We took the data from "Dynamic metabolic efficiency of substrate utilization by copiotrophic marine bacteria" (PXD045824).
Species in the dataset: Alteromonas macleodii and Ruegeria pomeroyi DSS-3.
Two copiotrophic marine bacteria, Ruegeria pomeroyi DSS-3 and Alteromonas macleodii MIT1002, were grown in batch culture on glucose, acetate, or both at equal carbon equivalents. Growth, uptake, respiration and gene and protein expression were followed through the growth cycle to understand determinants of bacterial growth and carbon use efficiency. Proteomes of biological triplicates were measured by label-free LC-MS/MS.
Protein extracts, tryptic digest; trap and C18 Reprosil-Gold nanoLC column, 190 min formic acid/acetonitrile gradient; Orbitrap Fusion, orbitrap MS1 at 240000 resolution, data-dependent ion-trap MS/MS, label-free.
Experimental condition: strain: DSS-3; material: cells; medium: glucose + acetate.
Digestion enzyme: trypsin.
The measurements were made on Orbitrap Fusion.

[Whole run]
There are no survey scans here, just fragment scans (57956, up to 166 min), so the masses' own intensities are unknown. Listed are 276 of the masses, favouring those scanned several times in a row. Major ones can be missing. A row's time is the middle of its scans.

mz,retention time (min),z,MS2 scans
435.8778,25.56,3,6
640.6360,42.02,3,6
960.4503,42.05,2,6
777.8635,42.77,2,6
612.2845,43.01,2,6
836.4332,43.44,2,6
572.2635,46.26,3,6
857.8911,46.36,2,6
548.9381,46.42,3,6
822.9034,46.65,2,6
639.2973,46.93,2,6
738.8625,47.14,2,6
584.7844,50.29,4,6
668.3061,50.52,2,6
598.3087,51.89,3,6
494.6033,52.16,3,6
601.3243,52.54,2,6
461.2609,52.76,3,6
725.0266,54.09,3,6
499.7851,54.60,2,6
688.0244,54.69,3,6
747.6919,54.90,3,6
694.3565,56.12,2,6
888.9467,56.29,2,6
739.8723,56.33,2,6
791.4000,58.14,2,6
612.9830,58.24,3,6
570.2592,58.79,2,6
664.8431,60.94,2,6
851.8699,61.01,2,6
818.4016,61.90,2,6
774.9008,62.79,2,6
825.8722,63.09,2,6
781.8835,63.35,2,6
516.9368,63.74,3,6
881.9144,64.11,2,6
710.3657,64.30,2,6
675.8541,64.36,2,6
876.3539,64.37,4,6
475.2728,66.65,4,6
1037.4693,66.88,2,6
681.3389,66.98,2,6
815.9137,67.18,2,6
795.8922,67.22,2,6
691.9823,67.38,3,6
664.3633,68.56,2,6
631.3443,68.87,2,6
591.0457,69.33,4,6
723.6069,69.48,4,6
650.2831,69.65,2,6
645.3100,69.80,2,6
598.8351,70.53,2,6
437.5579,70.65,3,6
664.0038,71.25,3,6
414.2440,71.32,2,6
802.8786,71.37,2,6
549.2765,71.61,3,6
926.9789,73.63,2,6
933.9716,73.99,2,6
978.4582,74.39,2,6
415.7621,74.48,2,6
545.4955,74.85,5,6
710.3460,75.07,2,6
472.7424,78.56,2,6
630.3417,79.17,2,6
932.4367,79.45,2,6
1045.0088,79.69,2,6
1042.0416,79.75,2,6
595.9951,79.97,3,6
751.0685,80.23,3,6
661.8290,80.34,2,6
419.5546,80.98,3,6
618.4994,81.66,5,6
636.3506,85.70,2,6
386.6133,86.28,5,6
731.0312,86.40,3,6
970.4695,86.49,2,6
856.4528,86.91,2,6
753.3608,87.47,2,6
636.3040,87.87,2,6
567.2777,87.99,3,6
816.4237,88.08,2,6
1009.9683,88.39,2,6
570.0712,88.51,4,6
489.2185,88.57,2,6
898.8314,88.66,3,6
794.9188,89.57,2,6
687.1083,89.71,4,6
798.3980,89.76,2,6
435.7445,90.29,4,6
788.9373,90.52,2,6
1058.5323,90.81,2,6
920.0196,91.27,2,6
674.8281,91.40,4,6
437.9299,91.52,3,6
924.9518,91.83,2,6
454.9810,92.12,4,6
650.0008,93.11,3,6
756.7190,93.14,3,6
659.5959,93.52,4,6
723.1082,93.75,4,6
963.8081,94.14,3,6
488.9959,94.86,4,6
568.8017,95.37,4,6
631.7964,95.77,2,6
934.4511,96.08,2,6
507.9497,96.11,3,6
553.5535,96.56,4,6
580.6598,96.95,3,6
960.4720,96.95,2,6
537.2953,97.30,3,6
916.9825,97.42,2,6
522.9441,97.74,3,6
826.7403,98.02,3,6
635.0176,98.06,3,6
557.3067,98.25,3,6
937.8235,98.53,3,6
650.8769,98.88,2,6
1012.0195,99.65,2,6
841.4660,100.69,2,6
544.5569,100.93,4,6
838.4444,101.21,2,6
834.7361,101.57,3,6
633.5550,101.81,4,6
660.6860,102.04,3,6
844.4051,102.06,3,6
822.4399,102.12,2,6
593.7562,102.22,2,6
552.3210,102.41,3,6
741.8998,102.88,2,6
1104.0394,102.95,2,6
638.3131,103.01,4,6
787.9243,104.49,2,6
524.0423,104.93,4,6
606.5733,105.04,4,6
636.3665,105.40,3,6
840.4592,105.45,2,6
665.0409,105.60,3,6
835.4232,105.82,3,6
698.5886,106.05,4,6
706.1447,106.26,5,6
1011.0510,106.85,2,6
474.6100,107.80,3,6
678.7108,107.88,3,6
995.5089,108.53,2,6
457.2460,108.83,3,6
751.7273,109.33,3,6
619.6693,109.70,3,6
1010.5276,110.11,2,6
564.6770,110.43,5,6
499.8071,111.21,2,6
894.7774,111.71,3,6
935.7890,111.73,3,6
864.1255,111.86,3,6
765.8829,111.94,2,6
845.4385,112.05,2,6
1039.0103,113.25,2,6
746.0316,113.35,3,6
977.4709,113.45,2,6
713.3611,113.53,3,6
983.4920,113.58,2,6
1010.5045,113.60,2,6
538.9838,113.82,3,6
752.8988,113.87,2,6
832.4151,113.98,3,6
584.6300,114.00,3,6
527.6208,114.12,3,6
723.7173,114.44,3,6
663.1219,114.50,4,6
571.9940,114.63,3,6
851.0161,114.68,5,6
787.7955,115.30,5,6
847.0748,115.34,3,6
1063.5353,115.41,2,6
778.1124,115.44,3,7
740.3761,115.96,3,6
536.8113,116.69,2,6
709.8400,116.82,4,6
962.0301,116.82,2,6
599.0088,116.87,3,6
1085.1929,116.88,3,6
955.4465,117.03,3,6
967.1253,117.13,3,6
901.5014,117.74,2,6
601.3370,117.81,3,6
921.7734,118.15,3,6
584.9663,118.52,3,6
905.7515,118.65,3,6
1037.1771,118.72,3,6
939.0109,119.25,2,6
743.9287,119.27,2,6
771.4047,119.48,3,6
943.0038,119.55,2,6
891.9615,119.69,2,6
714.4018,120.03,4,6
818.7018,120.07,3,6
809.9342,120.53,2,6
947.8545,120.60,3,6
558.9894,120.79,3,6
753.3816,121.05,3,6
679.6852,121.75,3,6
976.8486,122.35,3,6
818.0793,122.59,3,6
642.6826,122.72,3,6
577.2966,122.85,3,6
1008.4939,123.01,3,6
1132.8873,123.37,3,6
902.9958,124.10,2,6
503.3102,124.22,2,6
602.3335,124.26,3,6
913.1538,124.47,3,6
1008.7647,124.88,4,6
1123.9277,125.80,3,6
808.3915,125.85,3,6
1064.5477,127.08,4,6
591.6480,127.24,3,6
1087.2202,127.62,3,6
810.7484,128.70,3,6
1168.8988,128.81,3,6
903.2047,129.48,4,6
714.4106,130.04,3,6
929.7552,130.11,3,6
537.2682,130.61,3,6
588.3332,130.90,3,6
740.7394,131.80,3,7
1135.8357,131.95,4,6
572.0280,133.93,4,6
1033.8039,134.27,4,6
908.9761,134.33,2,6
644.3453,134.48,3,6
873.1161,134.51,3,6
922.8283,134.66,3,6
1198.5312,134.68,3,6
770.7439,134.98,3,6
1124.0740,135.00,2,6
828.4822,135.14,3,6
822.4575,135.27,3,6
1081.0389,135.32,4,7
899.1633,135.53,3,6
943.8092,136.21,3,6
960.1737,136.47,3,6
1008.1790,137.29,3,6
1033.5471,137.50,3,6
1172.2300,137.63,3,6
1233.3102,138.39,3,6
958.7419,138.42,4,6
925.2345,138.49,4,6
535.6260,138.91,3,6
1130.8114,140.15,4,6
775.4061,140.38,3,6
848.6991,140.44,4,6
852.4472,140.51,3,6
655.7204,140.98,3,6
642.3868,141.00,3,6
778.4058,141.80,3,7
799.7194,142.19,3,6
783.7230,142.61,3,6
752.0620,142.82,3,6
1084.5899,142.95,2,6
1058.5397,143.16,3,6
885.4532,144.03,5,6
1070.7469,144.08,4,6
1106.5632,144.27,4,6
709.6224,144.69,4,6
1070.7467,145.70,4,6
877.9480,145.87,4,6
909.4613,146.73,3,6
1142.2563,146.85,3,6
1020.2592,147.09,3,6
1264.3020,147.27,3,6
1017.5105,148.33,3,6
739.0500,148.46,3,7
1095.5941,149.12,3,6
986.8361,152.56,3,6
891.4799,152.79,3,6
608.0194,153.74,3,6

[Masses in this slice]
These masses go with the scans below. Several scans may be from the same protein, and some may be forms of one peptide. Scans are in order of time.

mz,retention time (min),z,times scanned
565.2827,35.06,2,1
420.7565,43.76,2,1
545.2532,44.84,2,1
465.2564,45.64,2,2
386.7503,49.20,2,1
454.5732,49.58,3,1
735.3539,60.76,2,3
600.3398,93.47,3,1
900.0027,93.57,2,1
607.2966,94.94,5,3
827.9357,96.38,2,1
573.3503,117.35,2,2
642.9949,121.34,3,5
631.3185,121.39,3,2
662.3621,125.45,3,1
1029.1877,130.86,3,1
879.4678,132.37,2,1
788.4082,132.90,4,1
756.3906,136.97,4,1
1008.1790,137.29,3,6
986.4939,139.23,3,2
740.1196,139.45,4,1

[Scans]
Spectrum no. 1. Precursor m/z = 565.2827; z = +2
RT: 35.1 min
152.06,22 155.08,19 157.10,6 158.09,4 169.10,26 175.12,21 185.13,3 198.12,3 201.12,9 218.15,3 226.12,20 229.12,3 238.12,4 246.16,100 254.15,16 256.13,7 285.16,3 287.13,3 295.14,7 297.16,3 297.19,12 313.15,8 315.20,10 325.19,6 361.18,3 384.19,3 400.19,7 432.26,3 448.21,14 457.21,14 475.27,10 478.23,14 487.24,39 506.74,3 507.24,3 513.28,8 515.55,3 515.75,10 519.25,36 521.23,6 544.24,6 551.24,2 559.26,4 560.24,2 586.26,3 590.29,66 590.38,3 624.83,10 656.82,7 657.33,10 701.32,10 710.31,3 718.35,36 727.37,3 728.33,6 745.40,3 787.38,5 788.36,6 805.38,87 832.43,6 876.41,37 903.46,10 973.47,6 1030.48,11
Putative IDs:
1. VGPASQAASDAR (99%)
Annotation:
175.12  y(1) +R
246.16  y(2) +A
361.18  y(3) +D
448.21  y(4) +S
519.25  y(5) +A
590.29  y(6) +A
718.35  y(7) +Q
805.38  y(8) +S
876.41  y(9) +A
973.47  y(10) +P
487.24  y(10)(2+)
1030.48  y(11) +G
515.75  y(11)(2+)
157.10  b(2) +VG
254.15  b(3) +P
325.19  b(4) +A
158.09  y(1)-NH3
287.13  y(6)-NH3(2+)
701.32  y(7)-NH3
478.23  y(10)-H2O(2+)
506.74  y(11)-H2O(2+)
297.19  a(4)
155.08  int(GP)
169.10  int(PA)
226.12  int(GPA)
238.12  int(PAS-H2O)
256.13  int(PAS)
313.15  int(GPAS)
384.19  int(PASQ)
507.24  y(11)-H2O(2+) 13C

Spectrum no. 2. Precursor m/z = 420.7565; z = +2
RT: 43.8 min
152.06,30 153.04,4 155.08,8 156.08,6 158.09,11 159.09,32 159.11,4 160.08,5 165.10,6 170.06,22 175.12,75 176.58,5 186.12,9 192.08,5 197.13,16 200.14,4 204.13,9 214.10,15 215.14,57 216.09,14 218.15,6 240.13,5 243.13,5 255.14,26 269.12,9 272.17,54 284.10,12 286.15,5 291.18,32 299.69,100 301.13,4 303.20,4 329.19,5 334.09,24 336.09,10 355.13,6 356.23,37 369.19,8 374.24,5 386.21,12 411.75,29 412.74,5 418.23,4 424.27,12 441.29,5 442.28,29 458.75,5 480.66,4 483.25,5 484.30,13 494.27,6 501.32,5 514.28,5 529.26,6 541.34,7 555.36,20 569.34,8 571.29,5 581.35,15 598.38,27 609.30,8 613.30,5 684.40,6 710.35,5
Putative IDs:
1. ERIGIPR (90%)
Annotation:
175.12  y(1) +R
272.17  y(2) +P
442.28  y(4) +GI
555.36  y(5) +I
356.23  y(6)(2+) +R
286.15  b(2) +ER
569.34  b(5) +IGI
158.09  y(1)-NH3
255.14  y(2)-NH3
424.27  y(4)-H2O
269.12  b(2)-NH3
541.34  a(5)
411.75  precursor-H2O(2+)

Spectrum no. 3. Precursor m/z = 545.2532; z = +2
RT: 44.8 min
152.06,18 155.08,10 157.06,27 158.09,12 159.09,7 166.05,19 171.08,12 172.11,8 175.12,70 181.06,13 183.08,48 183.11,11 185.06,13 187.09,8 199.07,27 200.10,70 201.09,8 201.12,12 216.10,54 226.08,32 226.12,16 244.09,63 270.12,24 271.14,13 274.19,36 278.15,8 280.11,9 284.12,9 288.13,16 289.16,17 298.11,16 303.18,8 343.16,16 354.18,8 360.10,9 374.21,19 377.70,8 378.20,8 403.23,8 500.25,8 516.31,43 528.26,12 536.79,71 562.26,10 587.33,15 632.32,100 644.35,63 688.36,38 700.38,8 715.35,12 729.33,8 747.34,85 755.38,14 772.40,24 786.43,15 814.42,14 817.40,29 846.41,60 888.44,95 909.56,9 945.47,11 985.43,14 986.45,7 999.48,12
Putative IDs:
1. NEVDSPC(cam)IR (99%)
Annotation:
175.12  y(1) +R
632.32  y(5)
747.34  y(6) +D
846.41  y(7) +V
244.09  b(2) +NE
343.16  b(3) +V
158.09  y(1)-NH3
528.26  y(4)-NH3
729.33  y(6)-H2O
226.08  b(2)-H2O
216.10  a(2)
Likely interfering peptide: AQAEGDIEVR (2+), giving b(2) 200.10, b(3) 271.14, y(2) 274.19, y(3) 403.23, y(4) 516.31, y(6) 688.36, y(7) 817.40, y(8) 888.44

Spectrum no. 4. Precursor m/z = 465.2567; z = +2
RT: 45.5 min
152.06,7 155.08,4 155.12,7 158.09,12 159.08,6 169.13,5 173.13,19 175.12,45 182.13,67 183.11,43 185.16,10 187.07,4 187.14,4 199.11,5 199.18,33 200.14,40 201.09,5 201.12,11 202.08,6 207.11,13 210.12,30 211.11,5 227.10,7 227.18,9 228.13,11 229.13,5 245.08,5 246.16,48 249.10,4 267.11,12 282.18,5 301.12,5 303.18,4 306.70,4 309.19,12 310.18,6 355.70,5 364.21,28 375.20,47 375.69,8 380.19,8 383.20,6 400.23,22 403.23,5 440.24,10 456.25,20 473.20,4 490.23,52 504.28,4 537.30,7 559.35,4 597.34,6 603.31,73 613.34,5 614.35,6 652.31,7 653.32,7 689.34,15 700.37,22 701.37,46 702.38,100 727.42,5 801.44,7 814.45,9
Putative IDs:
1. QVVLDEAR (99%)
Annotation:
175.12  y(1) +R
246.16  y(2) +A
375.20  y(3) +E
490.23  y(4) +D
603.31  y(5) +L
702.38  y(6) +V
801.44  y(7) +V
228.13  b(2) +QV
158.09  y(1)-NH3
229.13  y(2)-NH3
473.20  y(4)-NH3
210.12  b(2)-H2O
211.11  b(2)-NH3
309.19  b(3)-H2O
310.18  b(3)-NH3
537.30  b(5)-H2O
200.14  a(2)
456.25  precursor-H2O(2+)
201.09  int(EA)
245.08  int(DE)
Likely interfering peptide: ILSNVPAGR (2+), giving b(2) 227.18, y(3) 303.18, y(4) 400.23, y(6) 613.34, y(7) 700.37

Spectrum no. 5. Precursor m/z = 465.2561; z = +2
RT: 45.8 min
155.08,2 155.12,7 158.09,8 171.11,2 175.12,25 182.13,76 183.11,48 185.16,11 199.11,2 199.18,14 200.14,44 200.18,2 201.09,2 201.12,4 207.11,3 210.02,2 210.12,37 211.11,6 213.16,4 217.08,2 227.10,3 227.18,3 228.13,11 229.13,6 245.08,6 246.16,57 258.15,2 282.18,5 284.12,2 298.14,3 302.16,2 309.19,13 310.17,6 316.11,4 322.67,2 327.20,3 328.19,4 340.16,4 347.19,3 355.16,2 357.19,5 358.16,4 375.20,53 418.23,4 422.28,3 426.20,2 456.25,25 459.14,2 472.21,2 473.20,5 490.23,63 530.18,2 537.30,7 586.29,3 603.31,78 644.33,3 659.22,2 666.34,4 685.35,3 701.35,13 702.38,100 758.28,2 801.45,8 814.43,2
The same precursor as scan 4 and at about the same time. Shared peaks include scan 4's b(2), y(1), y(2), y(3), y(4), y(5), y(6) and y(7).
Putative IDs:
1. QVVLDEAR (99%)
Annotation:
175.12  y(1) +R
246.16  y(2) +A
375.20  y(3) +E
490.23  y(4) +D
603.31  y(5) +L
302.16  y(5)(2+)
702.38  y(6) +V
801.45  y(7) +V
228.13  b(2) +QV
327.20  b(3) +V
158.09  y(1)-NH3
229.13  y(2)-NH3
357.19  y(3)-H2O
472.21  y(4)-H2O
473.20  y(4)-NH3
586.29  y(5)-NH3
685.35  y(6)-NH3
210.12  b(2)-H2O
211.11  b(2)-NH3
309.19  b(3)-H2O
310.17  b(3)-NH3
422.28  b(4)-H2O
537.30  b(5)-H2O
666.34  b(6)-H2O
200.14  a(2)
456.25  precursor-H2O(2+)
185.16  int(VL-CO)
201.09  int(EA)
213.16  int(VL)
217.08  int(DE-CO)
245.08  int(DE)
316.11  int(DEA)
328.19  int(VLD)
358.16  int(LDE)
Likely interfering peptide: LLGPEAAEK (2+), giving b(2) 227.18, y(3) 347.19, y(4) 418.23, y(6) 644.33, y(7) 701.35, y(8) 814.43

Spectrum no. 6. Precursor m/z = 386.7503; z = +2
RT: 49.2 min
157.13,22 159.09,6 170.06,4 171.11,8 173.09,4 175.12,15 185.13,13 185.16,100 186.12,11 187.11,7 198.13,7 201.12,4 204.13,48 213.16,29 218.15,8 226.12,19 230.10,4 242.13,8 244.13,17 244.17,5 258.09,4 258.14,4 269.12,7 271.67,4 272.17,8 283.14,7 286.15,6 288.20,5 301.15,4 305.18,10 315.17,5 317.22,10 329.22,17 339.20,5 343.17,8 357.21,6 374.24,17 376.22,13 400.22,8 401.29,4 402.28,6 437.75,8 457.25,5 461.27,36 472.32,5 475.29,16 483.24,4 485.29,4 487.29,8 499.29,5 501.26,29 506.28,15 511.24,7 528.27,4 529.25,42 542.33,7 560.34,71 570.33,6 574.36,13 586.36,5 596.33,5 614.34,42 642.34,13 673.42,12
Putative IDs:
1. VIVSGIGK (99%)
Annotation:
204.13  y(2) +GK
317.22  y(3) +I
374.24  y(4) +G
461.27  y(5) +S
560.34  y(6) +V
673.42  y(7) +I
213.16  b(2) +VI
186.12  y(2)-H2O
187.11  y(2)-NH3
357.21  y(4)-NH3
542.33  y(6)-H2O
185.16  a(2)
171.11  int(GI)
226.12  int(VSG-H2O)
244.13  int(VSG)
315.17  int(SGIG)

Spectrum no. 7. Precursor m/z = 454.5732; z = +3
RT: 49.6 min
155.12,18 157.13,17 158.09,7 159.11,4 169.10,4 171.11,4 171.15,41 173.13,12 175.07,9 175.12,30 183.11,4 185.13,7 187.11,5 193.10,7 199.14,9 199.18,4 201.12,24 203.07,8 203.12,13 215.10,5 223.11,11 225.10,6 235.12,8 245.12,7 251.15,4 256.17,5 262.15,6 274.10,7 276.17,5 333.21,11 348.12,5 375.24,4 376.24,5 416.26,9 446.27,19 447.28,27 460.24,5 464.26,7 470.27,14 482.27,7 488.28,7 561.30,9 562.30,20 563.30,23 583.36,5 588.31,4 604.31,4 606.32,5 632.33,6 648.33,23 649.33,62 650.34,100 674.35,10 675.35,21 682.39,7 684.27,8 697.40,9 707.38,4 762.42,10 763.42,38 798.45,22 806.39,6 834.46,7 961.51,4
Putative IDs:
1. VVDSYTNIHSVK (90%)
Annotation:
333.21  y(3) +SVK
470.27  y(4) +H
583.36  y(5) +I
697.40  y(6) +N
798.45  y(7) +T
961.51  y(8) +Y
199.14  b(2) +VV
171.15  a(2)

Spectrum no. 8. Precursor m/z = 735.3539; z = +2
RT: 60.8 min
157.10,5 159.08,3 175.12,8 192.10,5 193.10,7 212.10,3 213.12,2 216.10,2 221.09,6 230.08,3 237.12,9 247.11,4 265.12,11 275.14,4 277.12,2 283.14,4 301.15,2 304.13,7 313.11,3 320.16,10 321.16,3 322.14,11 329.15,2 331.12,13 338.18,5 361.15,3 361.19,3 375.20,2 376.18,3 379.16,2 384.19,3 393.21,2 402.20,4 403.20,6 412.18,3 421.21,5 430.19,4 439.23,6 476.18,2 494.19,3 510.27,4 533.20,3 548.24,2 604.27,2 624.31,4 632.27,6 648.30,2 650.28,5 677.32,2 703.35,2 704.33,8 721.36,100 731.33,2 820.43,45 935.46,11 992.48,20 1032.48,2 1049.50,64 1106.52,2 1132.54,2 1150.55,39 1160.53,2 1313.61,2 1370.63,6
Putative IDs:
1. VGYTGGDVPNATYR (99%)
Annotation:
175.12  y(1) +R
338.18  y(2) +Y
439.23  y(3) +T
510.27  y(4) +A
624.31  y(5) +N
721.36  y(6) +P
820.43  y(7) +V
935.46  y(8) +D
992.48  y(9) +G
1049.50  y(10) +G
1150.55  y(11) +T
1313.61  y(12) +Y
1370.63  y(13) +G
157.10  b(2) +VG
320.16  b(3) +Y
421.21  b(4) +T
650.28  b(7) +GGD
1132.54  b(12)
321.16  y(2)-NH3
703.35  y(6)-H2O
704.33  y(6)-NH3
1032.48  y(10)-NH3
648.30  y(12)-H2O(2+)
403.20  b(4)-H2O
632.27  b(7)-H2O
731.33  b(8)-H2O
393.21  a(4)
159.08  int(TG)
193.10  int(GY-CO)
212.10  int(PN)
216.10  int(TGG)
221.09  int(GY)
230.08  int(GGD)
237.12  int(YT-CO)
247.11  int(YT-H2O)
265.12  int(YT)
283.14  int(PNA)
304.13  int(GYT-H2O)
322.14  int(GYT)
329.15  int(GGDV)
331.12  int(TGGD)
379.16  int(GYTG)
384.19  int(PNAT)

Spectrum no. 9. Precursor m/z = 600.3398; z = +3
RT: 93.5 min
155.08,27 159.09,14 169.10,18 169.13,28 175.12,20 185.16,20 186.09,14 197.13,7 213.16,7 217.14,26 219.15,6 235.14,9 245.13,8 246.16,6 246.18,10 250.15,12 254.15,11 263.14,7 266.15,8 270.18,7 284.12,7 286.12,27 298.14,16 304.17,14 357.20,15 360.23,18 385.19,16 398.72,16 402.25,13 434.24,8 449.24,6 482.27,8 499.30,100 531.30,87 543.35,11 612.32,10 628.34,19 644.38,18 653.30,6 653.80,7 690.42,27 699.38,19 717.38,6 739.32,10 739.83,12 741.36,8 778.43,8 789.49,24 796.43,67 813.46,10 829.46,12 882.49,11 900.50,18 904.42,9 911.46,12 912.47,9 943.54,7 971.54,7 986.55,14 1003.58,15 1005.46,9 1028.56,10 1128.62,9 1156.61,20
Putative IDs:
1. KITSLFVVDPAEPGVAR (99%)
Annotation:
175.12  y(1) +R
246.16  y(2) +A
402.25  y(4) +GV
499.30  y(5) +P
250.15  y(5)(2+)
628.34  y(6) +E
699.38  y(7) +A
796.43  y(8) +P
398.72  y(8)(2+)
911.46  y(9) +D
543.35  b(5)
690.42  b(6) +F
789.49  b(7) +V
1003.58  b(9) +VD
482.27  y(5)-NH3
986.55  b(9)-NH3
254.15  int(PGV)
284.12  int(DPA)
298.14  int(PAE)
449.24  int(TSLF)
Likely interfering peptide: IMLRELGSAGQIPGMVK (3+), giving b(2) 245.13, y(2) 246.18, y(4) 434.24, y(5) 531.30, y(6) 644.38, b(7) 813.46, y(8) 829.46, b(8) 900.50, b(9) 971.54, b(10) 1028.56, b(11) 1156.61

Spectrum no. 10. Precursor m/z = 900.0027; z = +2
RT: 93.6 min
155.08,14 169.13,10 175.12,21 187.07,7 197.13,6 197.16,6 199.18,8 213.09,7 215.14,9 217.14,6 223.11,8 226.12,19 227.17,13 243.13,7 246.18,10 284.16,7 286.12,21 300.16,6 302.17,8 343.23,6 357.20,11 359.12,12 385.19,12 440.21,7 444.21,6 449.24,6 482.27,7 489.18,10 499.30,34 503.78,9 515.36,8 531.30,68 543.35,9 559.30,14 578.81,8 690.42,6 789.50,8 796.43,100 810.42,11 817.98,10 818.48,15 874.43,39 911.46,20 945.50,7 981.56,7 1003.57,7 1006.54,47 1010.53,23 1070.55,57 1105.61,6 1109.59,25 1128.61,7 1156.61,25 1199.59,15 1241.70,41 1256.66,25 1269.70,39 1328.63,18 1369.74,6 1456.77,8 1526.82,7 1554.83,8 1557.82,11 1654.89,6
The same neutral mass as scan 9, in a different charge state and at about the same time. Shared peaks include scan 9's b(5), b(6), y(1), y(5), y(8) and y(9).
Putative IDs:
1. KITSLFVVDPAEPGVAR (99%)
Annotation:
175.12  y(1) +R
499.30  y(5)
796.43  y(8) +PAE
911.46  y(9) +D
1010.53  y(10) +V
1109.59  y(11) +V
1256.66  y(12) +F
1369.74  y(13) +L
1456.77  y(14) +S
1557.82  y(15) +T
343.23  b(3) +KIT
543.35  b(5) +SL
690.42  b(6) +F
482.27  y(5)-NH3
515.36  a(5)
284.16  int(ITS-H2O)
302.17  int(ITS)
449.24  int(TSLF)
Likely interfering peptide: DGEGIEEPVPSMPGVMR (2+), giving b(4) 359.12, y(5) 559.30, y(8) 874.43, y(10) 1070.55, y(11) 1199.59, y(12) 1328.63

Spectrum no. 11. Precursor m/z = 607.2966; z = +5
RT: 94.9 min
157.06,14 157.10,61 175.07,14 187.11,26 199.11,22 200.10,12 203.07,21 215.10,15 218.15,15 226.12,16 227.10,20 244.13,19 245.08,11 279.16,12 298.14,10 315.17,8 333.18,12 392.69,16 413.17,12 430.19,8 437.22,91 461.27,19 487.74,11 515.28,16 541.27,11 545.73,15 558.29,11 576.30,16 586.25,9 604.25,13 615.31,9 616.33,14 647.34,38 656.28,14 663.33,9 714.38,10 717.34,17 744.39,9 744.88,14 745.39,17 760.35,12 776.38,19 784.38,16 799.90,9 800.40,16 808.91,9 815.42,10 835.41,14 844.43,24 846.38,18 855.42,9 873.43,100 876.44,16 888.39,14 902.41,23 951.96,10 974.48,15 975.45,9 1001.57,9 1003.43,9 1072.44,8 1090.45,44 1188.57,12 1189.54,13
Putative IDs: no confident match

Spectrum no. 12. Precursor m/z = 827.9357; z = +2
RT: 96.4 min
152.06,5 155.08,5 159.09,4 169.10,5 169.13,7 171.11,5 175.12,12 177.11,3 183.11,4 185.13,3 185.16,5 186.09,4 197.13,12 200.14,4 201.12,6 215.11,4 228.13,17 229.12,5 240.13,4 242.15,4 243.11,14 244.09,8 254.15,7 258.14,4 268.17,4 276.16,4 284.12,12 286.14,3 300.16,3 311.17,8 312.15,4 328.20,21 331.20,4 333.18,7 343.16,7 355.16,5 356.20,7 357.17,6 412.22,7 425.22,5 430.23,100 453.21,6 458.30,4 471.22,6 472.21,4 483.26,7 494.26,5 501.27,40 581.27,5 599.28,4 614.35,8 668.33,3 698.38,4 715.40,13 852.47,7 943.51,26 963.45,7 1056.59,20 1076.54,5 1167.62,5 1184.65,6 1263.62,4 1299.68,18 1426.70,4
Putative IDs:
1. GAGGLDQLDLTIAPGEK (99%)
Annotation:
276.16  y(2) +EK
333.18  y(3) +G
430.23  y(4) +P
501.27  y(5) +A
614.35  y(6) +I
715.40  y(7) +T
943.51  y(9) +DL
1056.59  y(10) +L
1184.65  y(11) +Q
1299.68  y(12) +D
186.09  b(3) +GAG
243.11  b(4) +G
356.20  b(5) +L
471.22  b(6) +D
599.28  b(7) +Q
258.14  y(2)-H2O
412.22  y(4)-H2O
483.26  y(5)-H2O
1167.62  y(11)-NH3
453.21  b(6)-H2O
581.27  b(7)-H2O
215.11  a(4)
328.20  a(5)
155.08  int(PG)
169.10  int(AP)
171.11  int(GL)
185.13  int(IA)
201.12  int(LD-CO)
228.13  int(GGL)
229.12  int(LD)
242.15  int(QL)
244.09  int(DQ)
284.12  int(PGE)
286.14  int(GLD)
343.16  int(GGLD)
355.16  int(APGE)
357.17  int(LDQ)

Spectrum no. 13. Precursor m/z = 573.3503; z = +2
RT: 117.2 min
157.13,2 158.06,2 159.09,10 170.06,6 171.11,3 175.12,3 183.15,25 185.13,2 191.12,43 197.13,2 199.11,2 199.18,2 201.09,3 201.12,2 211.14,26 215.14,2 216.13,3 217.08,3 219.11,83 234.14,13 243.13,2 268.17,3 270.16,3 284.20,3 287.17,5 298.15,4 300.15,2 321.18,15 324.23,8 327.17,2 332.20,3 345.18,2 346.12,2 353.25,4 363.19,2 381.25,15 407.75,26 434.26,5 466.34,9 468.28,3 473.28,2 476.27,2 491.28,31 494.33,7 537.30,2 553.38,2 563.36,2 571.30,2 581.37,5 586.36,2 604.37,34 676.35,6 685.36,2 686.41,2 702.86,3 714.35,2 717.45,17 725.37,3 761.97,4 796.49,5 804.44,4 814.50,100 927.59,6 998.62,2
Putative IDs:
1. FAIPLIGLSSK (99%)
Annotation:
234.14  y(2) +SK
321.18  y(3) +S
434.26  y(4) +L
491.28  y(5) +G
604.37  y(6) +I
717.45  y(7) +L
814.50  y(8) +P
407.75  y(8)(2+)
927.59  y(9) +I
998.62  y(10) +A
219.11  b(2) +FA
332.20  b(3) +I
216.13  y(2)-H2O
586.36  y(6)-H2O
796.49  y(8)-H2O
191.12  a(2)
157.13  int(AI-CO)
171.11  int(IG)
183.15  int(IP-CO)
185.13  int(AI)
201.12  int(LS)
211.14  int(IP)
284.20  int(LIG)
324.23  int(IPL)
345.18  int(GLSS)
381.25  int(PLIG)
494.33  int(PLIGL)
581.37  int(PLIGLS)
Likely interfering peptide: WKTDEAAIKAELESK (3+), giving y(3) 363.19, y(4) 476.27, y(6) 676.35, y(7) 804.44

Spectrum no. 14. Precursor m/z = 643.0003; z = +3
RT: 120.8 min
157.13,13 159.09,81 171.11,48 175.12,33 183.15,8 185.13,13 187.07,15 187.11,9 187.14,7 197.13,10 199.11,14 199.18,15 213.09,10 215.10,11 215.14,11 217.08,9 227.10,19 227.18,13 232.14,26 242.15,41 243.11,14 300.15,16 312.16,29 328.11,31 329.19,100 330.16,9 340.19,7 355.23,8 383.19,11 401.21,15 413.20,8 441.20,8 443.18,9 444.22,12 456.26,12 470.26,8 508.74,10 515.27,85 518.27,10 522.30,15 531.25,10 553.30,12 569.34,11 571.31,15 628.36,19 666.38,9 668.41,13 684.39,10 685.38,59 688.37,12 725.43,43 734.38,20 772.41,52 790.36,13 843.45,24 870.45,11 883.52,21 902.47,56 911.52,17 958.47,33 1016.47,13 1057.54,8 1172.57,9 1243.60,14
Putative IDs:
1. AVALDTIADVDASGLWPGR (99%)
Annotation:
175.12  y(1) +R
232.14  y(2) +G
329.19  y(3) +P
515.27  y(4) +W
628.36  y(5) +L
685.38  y(6) +G
772.41  y(7) +S
843.45  y(8) +A
958.47  y(9) +D
1057.54  y(10) +V
1172.57  y(11) +D
1243.60  y(12) +A
171.11  b(2) +AV
242.15  b(3) +A
355.23  b(4) +L
470.26  b(5) +D
571.31  b(6) +T
684.39  b(7) +I
870.45  b(9) +AD
312.16  y(3)-NH3
553.30  b(6)-H2O
666.38  b(7)-H2O
157.13  int(AL-CO)
185.13  int(AL)
187.07  int(AD)
187.11  int(DV-CO)
187.14  int(TI-CO)
197.13  int(TI-H2O)
215.10  int(DV)
215.14  int(TI)
217.08  int(DT)
300.15  int(ALD)
330.16  int(LDT)
444.22  int(SGLW)
159.09  imm(W)
Likely interfering peptide: ARLDLVGWPETDIFAHS (3+), giving y(2) 243.11, b(4) 456.26, b(5) 569.34, b(6) 668.41, b(7) 725.43, y(9) 1016.47

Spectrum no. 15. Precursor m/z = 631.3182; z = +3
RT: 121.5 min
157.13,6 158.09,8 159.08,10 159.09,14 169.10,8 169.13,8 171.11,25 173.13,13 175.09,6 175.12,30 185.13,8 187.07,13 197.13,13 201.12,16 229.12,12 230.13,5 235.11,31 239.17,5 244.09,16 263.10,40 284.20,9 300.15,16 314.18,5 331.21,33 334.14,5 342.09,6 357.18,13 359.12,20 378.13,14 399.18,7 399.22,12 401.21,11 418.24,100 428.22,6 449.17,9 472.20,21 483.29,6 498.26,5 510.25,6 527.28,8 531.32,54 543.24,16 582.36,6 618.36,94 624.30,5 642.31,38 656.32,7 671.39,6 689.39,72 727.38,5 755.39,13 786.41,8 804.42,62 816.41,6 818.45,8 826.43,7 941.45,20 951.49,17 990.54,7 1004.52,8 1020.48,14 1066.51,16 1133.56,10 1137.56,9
Putative IDs:
1. VALDQDLADFDASLSGVR (99%)
Annotation:
175.12  y(1) +R
331.21  y(3) +GV
418.24  y(4) +S
531.32  y(5) +L
618.36  y(6) +S
689.39  y(7) +A
804.42  y(8) +D
951.49  y(9) +F
1066.51  y(10) +D
1137.56  y(11) +A
171.11  b(2) +VA
284.20  b(3) +L
399.22  b(4) +D
527.28  b(5) +Q
642.31  b(6) +D
755.39  b(7) +L
826.43  b(8) +A
941.45  b(9) +D
158.09  y(1)-NH3
314.18  y(3)-NH3
401.21  y(4)-NH3
671.39  y(7)-H2O
786.41  y(8)-H2O
510.25  b(5)-NH3
624.30  b(6)-H2O
157.13  int(AL-CO)
159.08  int(AS)
173.13  int(SL-CO)
185.13  int(AL)
187.07  int(AD)
201.12  int(SL)
229.12  int(LD)
235.11  int(DF-CO)
244.09  int(DQ)
263.10  int(DF)
300.15  int(ALD)
334.14  int(ADF)
357.18  int(LDQ)
359.12  int(DQD)
378.13  int(DFD)
428.22  int(ALDQ)
449.17  int(ADFD)
472.20  int(LDQD)
Likely interfering peptide: VAIAAGVPVIPATEVLGDDMDAIRK (4+), giving b(6) 483.29, b(7) 582.36, y(9) 1020.48, y(10) 1133.56

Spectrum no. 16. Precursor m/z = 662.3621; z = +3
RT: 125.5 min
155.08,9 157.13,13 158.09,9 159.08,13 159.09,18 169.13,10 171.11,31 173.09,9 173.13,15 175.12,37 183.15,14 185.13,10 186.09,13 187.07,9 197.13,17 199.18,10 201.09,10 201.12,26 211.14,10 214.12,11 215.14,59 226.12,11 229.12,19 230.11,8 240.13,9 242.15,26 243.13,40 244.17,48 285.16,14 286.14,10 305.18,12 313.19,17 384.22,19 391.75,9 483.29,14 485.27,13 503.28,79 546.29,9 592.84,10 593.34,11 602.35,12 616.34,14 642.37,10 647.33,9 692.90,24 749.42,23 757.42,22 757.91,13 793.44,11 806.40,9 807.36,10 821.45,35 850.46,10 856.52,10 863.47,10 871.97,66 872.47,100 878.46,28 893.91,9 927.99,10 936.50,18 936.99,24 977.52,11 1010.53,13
Putative IDs:
1. IETGAETVAQLVEELRAR (90%)
Annotation:
175.12  y(1) +R
592.84  y(10)(2+)
642.37  y(11)(2+) +V
692.90  y(12)(2+) +T
757.42  y(13)(2+) +E
821.45  y(15)(2+) +GA
871.97  y(16)(2+) +T
936.50  y(17)(2+) +E
243.13  b(2) +IE
158.09  y(1)-NH3
863.47  y(16)-NH3(2+)
927.99  y(17)-NH3(2+)
215.14  a(2)
230.11  int(TGA)
593.34  y(10)(2+) 13C
872.47  y(16)(2+) 13C
936.99  y(17)(2+) 13C
Likely interfering peptide: AVAAAVLGDGNAVEFVPTTGK (3+), giving b(2) 171.11, b(3) 242.15, y(3) 305.18, b(4) 313.19, b(5) 384.22, b(6) 483.29, y(5) 503.28, y(6) 602.35, y(7) 749.42, y(8) 878.46, y(9) 977.52, b(12) 1010.53

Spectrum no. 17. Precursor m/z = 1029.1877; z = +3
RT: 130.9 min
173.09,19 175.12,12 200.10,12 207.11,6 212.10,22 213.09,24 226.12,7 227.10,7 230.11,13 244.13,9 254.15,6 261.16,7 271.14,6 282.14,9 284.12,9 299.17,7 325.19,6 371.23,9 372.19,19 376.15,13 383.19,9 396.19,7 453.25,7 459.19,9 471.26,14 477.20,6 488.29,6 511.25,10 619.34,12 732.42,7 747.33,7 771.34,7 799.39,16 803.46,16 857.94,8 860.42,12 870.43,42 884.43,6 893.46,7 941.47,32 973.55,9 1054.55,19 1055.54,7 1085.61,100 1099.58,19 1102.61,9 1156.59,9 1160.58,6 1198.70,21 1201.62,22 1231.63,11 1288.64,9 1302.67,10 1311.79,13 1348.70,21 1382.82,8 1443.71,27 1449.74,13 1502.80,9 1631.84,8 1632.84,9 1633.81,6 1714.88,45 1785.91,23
Putative IDs:
1. TAAQVMTANPTTIAPDSLAEEAVAIMNARK (90%)
Annotation:
488.29  y(4)
619.34  y(5) +M
732.42  y(6) +I
803.46  y(7) +A
973.55  y(9) +AV
1102.61  y(10) +E
1231.63  y(11) +E
1302.67  y(12) +A
1502.80  y(14) +SL
1714.88  y(16) +PD
857.94  y(16)(2+)
1785.91  y(17) +A
893.46  y(17)(2+)
1099.58  y(21)(2+)
1156.59  y(22)(2+) +N
173.09  b(2) +TA
244.13  b(3) +A
372.19  b(4) +Q
471.26  b(5) +V
1348.70  y(26)-H2O(2+)
226.12  b(3)-H2O
453.25  b(5)-H2O
271.14  int(AAQ)
284.12  int(APD)
299.17  int(AQV)

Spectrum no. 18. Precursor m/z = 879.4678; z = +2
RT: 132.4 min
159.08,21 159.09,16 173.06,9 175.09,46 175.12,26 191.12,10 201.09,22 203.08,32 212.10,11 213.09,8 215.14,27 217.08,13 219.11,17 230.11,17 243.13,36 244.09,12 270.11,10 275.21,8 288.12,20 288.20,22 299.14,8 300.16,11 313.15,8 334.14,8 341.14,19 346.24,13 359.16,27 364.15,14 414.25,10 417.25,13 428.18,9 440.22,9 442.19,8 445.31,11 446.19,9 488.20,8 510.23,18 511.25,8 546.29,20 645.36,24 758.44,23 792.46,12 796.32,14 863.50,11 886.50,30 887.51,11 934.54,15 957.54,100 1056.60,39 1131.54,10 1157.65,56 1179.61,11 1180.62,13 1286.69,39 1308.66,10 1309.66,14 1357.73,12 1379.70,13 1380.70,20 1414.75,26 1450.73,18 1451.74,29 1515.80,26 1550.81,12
Putative IDs:
1. IETGAETVAQLVEELR (99%)
Annotation:
175.12  y(1) +R
288.20  y(2) +L
417.25  y(3) +E
546.29  y(4) +E
645.36  y(5) +V
758.44  y(6) +L
886.50  y(7) +Q
957.54  y(8) +A
1056.60  y(9) +V
1157.65  y(10) +T
1286.69  y(11) +E
1357.73  y(12) +A
1414.75  y(13) +G
1515.80  y(14) +T
243.13  b(2) +IE
215.14  a(2)
159.08  int(TG)
201.09  int(AE)
212.10  int(TGA-H2O)
230.11  int(TGA)
270.11  int(ETG-H2O)
288.12  int(ETG)
359.16  int(ETGA)

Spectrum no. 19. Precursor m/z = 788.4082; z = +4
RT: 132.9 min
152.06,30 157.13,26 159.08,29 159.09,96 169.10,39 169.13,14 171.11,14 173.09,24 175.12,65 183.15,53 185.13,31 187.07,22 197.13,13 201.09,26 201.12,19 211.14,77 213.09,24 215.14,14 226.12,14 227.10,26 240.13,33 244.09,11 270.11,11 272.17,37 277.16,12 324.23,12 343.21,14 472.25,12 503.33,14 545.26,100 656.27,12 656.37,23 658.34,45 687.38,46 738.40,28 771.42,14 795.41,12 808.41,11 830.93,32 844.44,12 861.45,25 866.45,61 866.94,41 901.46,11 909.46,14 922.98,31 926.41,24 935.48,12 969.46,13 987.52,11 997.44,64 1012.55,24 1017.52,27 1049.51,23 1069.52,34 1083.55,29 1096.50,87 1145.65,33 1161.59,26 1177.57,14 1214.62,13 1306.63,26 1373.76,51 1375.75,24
Putative IDs:
1. VSDLMHGGEAVPLIAADTPMSEALLEISRK (90%)
Annotation:
503.33  y(4)
1145.65  y(10)
1373.76  y(12) +PM
687.38  y(12)(2+)
795.41  y(14)(2+) +DT
830.93  y(15)(2+) +A
866.45  y(16)(2+) +A
922.98  y(17)(2+) +I
926.41  b(9)
997.44  b(10) +A
1096.50  b(11) +V
1306.63  b(13) +PL
169.10  b(2)-H2O
244.09  int(GGE)
324.23  int(PLI)

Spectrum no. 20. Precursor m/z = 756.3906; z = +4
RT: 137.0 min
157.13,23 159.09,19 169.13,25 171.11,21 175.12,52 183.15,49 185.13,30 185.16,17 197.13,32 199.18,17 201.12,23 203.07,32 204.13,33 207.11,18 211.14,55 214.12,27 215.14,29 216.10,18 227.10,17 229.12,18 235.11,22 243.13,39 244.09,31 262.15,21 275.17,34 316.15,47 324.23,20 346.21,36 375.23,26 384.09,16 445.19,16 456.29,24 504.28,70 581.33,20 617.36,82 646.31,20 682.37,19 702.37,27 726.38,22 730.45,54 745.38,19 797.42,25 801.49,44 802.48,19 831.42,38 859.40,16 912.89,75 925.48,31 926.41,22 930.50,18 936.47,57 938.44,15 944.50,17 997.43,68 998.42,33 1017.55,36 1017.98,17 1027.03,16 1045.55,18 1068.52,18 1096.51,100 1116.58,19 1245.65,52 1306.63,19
Compared with scan 19, this peptide measures about 128.07 Da lighter. Shared peaks include scan 19's b(9), b(10) and b(11). Moved by the same mass: that scan's y(10) to 1017.55 (y(9) here).
Putative IDs:
1. VSDLMHGGEAVPLIAADTPMSEALLEISR (90%)
Annotation:
175.12  y(1) +R
262.15  y(2) +S
375.23  y(3) +I
504.28  y(4) +E
617.36  y(5) +L
730.45  y(6) +L
801.49  y(7) +A
1017.55  y(9) +SE
1245.65  y(11) +PM
926.41  b(9)
997.43  b(10) +A
1096.51  b(11) +V
1068.52  a(11)
244.09  int(GGE)
316.15  int(SDL)
324.23  int(PLI)
581.33  int(PLIAAD)

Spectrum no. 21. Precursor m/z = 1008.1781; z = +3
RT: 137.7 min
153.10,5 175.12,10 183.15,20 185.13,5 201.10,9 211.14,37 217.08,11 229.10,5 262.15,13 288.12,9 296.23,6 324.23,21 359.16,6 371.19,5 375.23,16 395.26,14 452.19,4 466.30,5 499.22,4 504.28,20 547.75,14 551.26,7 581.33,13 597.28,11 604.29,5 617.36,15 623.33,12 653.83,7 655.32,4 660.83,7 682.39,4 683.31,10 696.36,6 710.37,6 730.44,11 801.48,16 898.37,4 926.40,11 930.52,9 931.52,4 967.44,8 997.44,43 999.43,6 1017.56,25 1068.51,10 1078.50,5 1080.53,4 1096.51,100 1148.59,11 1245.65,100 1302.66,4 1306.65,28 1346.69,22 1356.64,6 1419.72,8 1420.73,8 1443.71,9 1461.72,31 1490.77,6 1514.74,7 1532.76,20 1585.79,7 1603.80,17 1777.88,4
Same neutral mass as scan 20, in a different charge state. Shared peaks include that scan's y(2), y(3), y(4), y(5), y(6), y(7), y(9) and y(11).
Putative IDs:
1. VSDLMHGGEAVPLIAADTPMSEALLEISR (99%)
Annotation:
175.12  y(1) +R
262.15  y(2) +S
375.23  y(3) +I
504.28  y(4) +E
617.36  y(5) +L
730.44  y(6) +L
801.48  y(7) +A
930.52  y(8) +E
1017.56  y(9) +S
1148.59  y(10) +M
1245.65  y(11) +P
623.33  y(11)(2+)
1346.69  y(12) +T
1461.72  y(13) +D
1532.76  y(14) +A
1603.80  y(15) +A
926.40  b(9)
997.44  b(10) +A
499.22  b(10)(2+)
1096.51  b(11) +V
597.28  b(12)(2+) +P
1306.65  b(13) +L
653.83  b(13)(2+)
1419.72  b(14) +I
710.37  b(14)(2+)
1490.77  b(15) +A
1777.88  b(18) +ADT
1443.71  y(13)-H2O
1514.74  y(14)-H2O
1585.79  y(15)-H2O
1078.50  b(11)-H2O
1068.51  a(11)
183.15  int(PL-CO)
185.13  int(IA)
201.10  int(PM-CO)
211.14  int(PL)
217.08  int(DT)
229.10  int(PM)
288.12  int(ADT)
324.23  int(PLI)
359.16  int(AADT)
371.19  int(IAAD)
395.26  int(PLIA)
466.30  int(PLIAA)
581.33  int(PLIAAD)
1420.73  b(14) 13C

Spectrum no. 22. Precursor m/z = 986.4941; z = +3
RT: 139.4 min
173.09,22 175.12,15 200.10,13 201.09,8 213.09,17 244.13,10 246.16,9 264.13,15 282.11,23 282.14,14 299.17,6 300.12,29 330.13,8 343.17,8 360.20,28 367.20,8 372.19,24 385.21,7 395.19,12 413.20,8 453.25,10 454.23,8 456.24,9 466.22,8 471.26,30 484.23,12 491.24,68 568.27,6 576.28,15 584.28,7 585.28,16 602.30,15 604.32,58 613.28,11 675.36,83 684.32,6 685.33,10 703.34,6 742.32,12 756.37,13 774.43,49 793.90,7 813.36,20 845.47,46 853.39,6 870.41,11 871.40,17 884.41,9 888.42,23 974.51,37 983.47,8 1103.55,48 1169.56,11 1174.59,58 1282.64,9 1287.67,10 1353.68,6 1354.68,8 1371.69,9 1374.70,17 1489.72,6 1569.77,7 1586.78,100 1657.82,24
Compared with scan 17, this peptide measures about 128.08 Da lighter. Recurring here: scan 17's b(2), b(3), b(4) and b(5). Shifted by that mass: that scan's y(6) to 604.32 (y(5) here), y(9) to 845.47 (y(8) here), y(10) to 974.51 (y(9) here), y(11) to 1103.55 (y(10) here), y(12) to 1174.59 (y(11) here).
Putative IDs:
1. TAAQVMTANPTTIAPDSLAEEAVAIMNAR (99%)
Annotation:
175.12  y(1) +R
246.16  y(2) +A
360.20  y(3) +N
491.24  y(4) +M
604.32  y(5) +I
675.36  y(6) +A
774.43  y(7) +V
845.47  y(8) +A
974.51  y(9) +E
1103.55  y(10) +E
1174.59  y(11) +A
1287.67  y(12) +L
1374.70  y(13) +S
1489.72  y(14) +D
1586.78  y(15) +P
793.90  y(15)(2+)
1657.82  y(16) +A
173.09  b(2) +TA
244.13  b(3) +A
372.19  b(4) +Q
471.26  b(5) +V
602.30  b(6) +M
703.34  b(7) +T
888.42  b(9) +AN
1371.69  b(14)
343.17  y(3)-NH3
1569.77  y(15)-NH3
453.25  b(5)-H2O
454.23  b(5)-NH3
584.28  b(6)-H2O
685.33  b(7)-H2O
756.37  b(8)-H2O
870.41  b(9)-H2O
871.40  b(9)-NH3
1169.56  b(12)-H2O
1282.64  b(13)-H2O
1353.68  b(14)-H2O
200.10  int(AQ)
201.09  int(AE)
213.09  int(PD)
282.11  int(PDS-H2O)
299.17  int(AQV)
300.12  int(PDS)
330.13  int(AEE)
613.28  int(PDSLAE)
1354.68  b(14)-H2O 13C

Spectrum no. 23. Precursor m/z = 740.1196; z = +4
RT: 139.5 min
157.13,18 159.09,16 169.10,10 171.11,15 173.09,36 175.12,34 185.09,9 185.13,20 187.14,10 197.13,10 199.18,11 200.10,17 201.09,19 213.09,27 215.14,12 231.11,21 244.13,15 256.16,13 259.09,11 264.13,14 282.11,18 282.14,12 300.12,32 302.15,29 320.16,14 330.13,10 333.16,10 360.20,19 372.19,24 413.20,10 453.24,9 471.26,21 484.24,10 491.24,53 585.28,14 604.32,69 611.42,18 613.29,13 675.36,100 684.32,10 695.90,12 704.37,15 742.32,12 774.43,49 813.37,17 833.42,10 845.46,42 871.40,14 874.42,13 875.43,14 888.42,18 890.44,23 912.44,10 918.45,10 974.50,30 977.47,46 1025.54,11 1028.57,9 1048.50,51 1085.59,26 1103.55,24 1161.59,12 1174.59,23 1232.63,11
The same neutral mass as scan 22, in a different charge state and at about the same time. Shared peaks include scan 22's y(4), y(5), y(6), y(7), y(8), y(9), y(10) and y(11).
Putative IDs:
1. TAAQVMTANPTTIAPDSLAEEAVAIMNAR (99%)
Annotation:
175.12  y(1) +R
360.20  y(3) +NA
491.24  y(4) +M
604.32  y(5) +I
675.36  y(6) +A
774.43  y(7) +V
845.46  y(8) +A
974.50  y(9) +E
1103.55  y(10) +E
1174.59  y(11) +A
173.09  b(2) +TA
244.13  b(3) +A
372.19  b(4) +Q
471.26  b(5) +V
888.42  b(9)
453.24  b(5)-H2O
871.40  b(9)-NH3
157.13  int(IA-CO)
169.10  int(AP)
171.11  int(AV)
185.09  int(PD-CO)
185.13  int(IA)
187.14  int(TI-CO)
197.13  int(TI-H2O)
200.10  int(AQ)
201.09  int(AE)
213.09  int(PD)
215.14  int(TI)
259.09  int(EE)
282.11  int(PDS-H2O)
300.12  int(PDS)
330.13  int(AEE)
413.20  int(PDSL)
484.24  int(PDSLA)

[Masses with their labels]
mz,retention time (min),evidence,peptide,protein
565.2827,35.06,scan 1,VGPASQAASDAR,"ABC transporter, transmembrane ATP-binding protein (Q5LWH4)"
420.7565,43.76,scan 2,ERIGIPR,moaD
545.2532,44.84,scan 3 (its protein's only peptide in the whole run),NEVDSPC(cam)IR,Fe-S protein (Q5LQY1) (rests on one peptide)
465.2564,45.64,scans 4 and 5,QVVLDEAR,kdsD
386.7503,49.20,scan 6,VIVSGIGK,kdsD
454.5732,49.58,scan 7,VVDSYTNIHSVK,"ABC transporter, transmembrane ATP-binding protein (Q5LWH4)"
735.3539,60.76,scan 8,VGYTGGDVPNATYR,msrA-2
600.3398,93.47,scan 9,KITSLFVVDPAEPGVAR,kdsD
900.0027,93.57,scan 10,KITSLFVVDPAEPGVAR,kdsD
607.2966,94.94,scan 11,unknown,-
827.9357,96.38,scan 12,GAGGLDQLDLTIAPGEK,"ABC transporter, transmembrane ATP-binding protein (Q5LWH4)"
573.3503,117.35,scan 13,FAIPLIGLSSK,kdsD
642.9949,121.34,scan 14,AVALDTIADVDASGLWPGR,msrA-2
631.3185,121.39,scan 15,VALDQDLADFDASLSGVR,moaD
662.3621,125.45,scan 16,IETGAETVAQLVEELRAR,moaD
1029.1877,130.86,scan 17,TAAQVMTANPTTIAPDSLAEEAVAIMNARK,kdsD
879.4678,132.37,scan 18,IETGAETVAQLVEELR,moaD
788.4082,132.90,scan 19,VSDLMHGGEAVPLIAADTPMSEALLEISRK,kdsD
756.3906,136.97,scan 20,VSDLMHGGEAVPLIAADTPMSEALLEISR,kdsD
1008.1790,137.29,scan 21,VSDLMHGGEAVPLIAADTPMSEALLEISR,kdsD
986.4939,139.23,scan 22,TAAQVMTANPTTIAPDSLAEEAVAIMNAR,kdsD
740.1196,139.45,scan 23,TAAQVMTANPTTIAPDSLAEEAVAIMNAR,kdsD

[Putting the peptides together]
- Scans 1, 7 and 12: 3 peptides of ABC transporter, transmembrane ATP-binding protein (SPO0027, Q5LWH4). These scans cover residues 206-217, 224-235 and 373-389 of its 612 residues.
- Scans 2, 15, 16 and 18: 4 peptides of Molybdopterin synthase sulfur carrier subunit (moaD, Q5LMD0). These scans cover residues 11-17, 20-37 and 53-70 of its 81 residues.
- Scans 4, 5, 6, 9, 10, 13, 17, 19, 20, 21, 22 and 23: 8 peptides of Arabinose 5-phosphate isomerase (kdsD, Q5LWM9). These scans cover residues 13-20, 47-54, 117-127, 200-229 and 263-308 of its 322 residues.
- Scans 8 and 14: 2 peptides of Peptide methionine sulfoxide reductase MsrA (msrA-2, Q5LM24). These scans cover residues 31-44 and 104-122 of its 170 residues.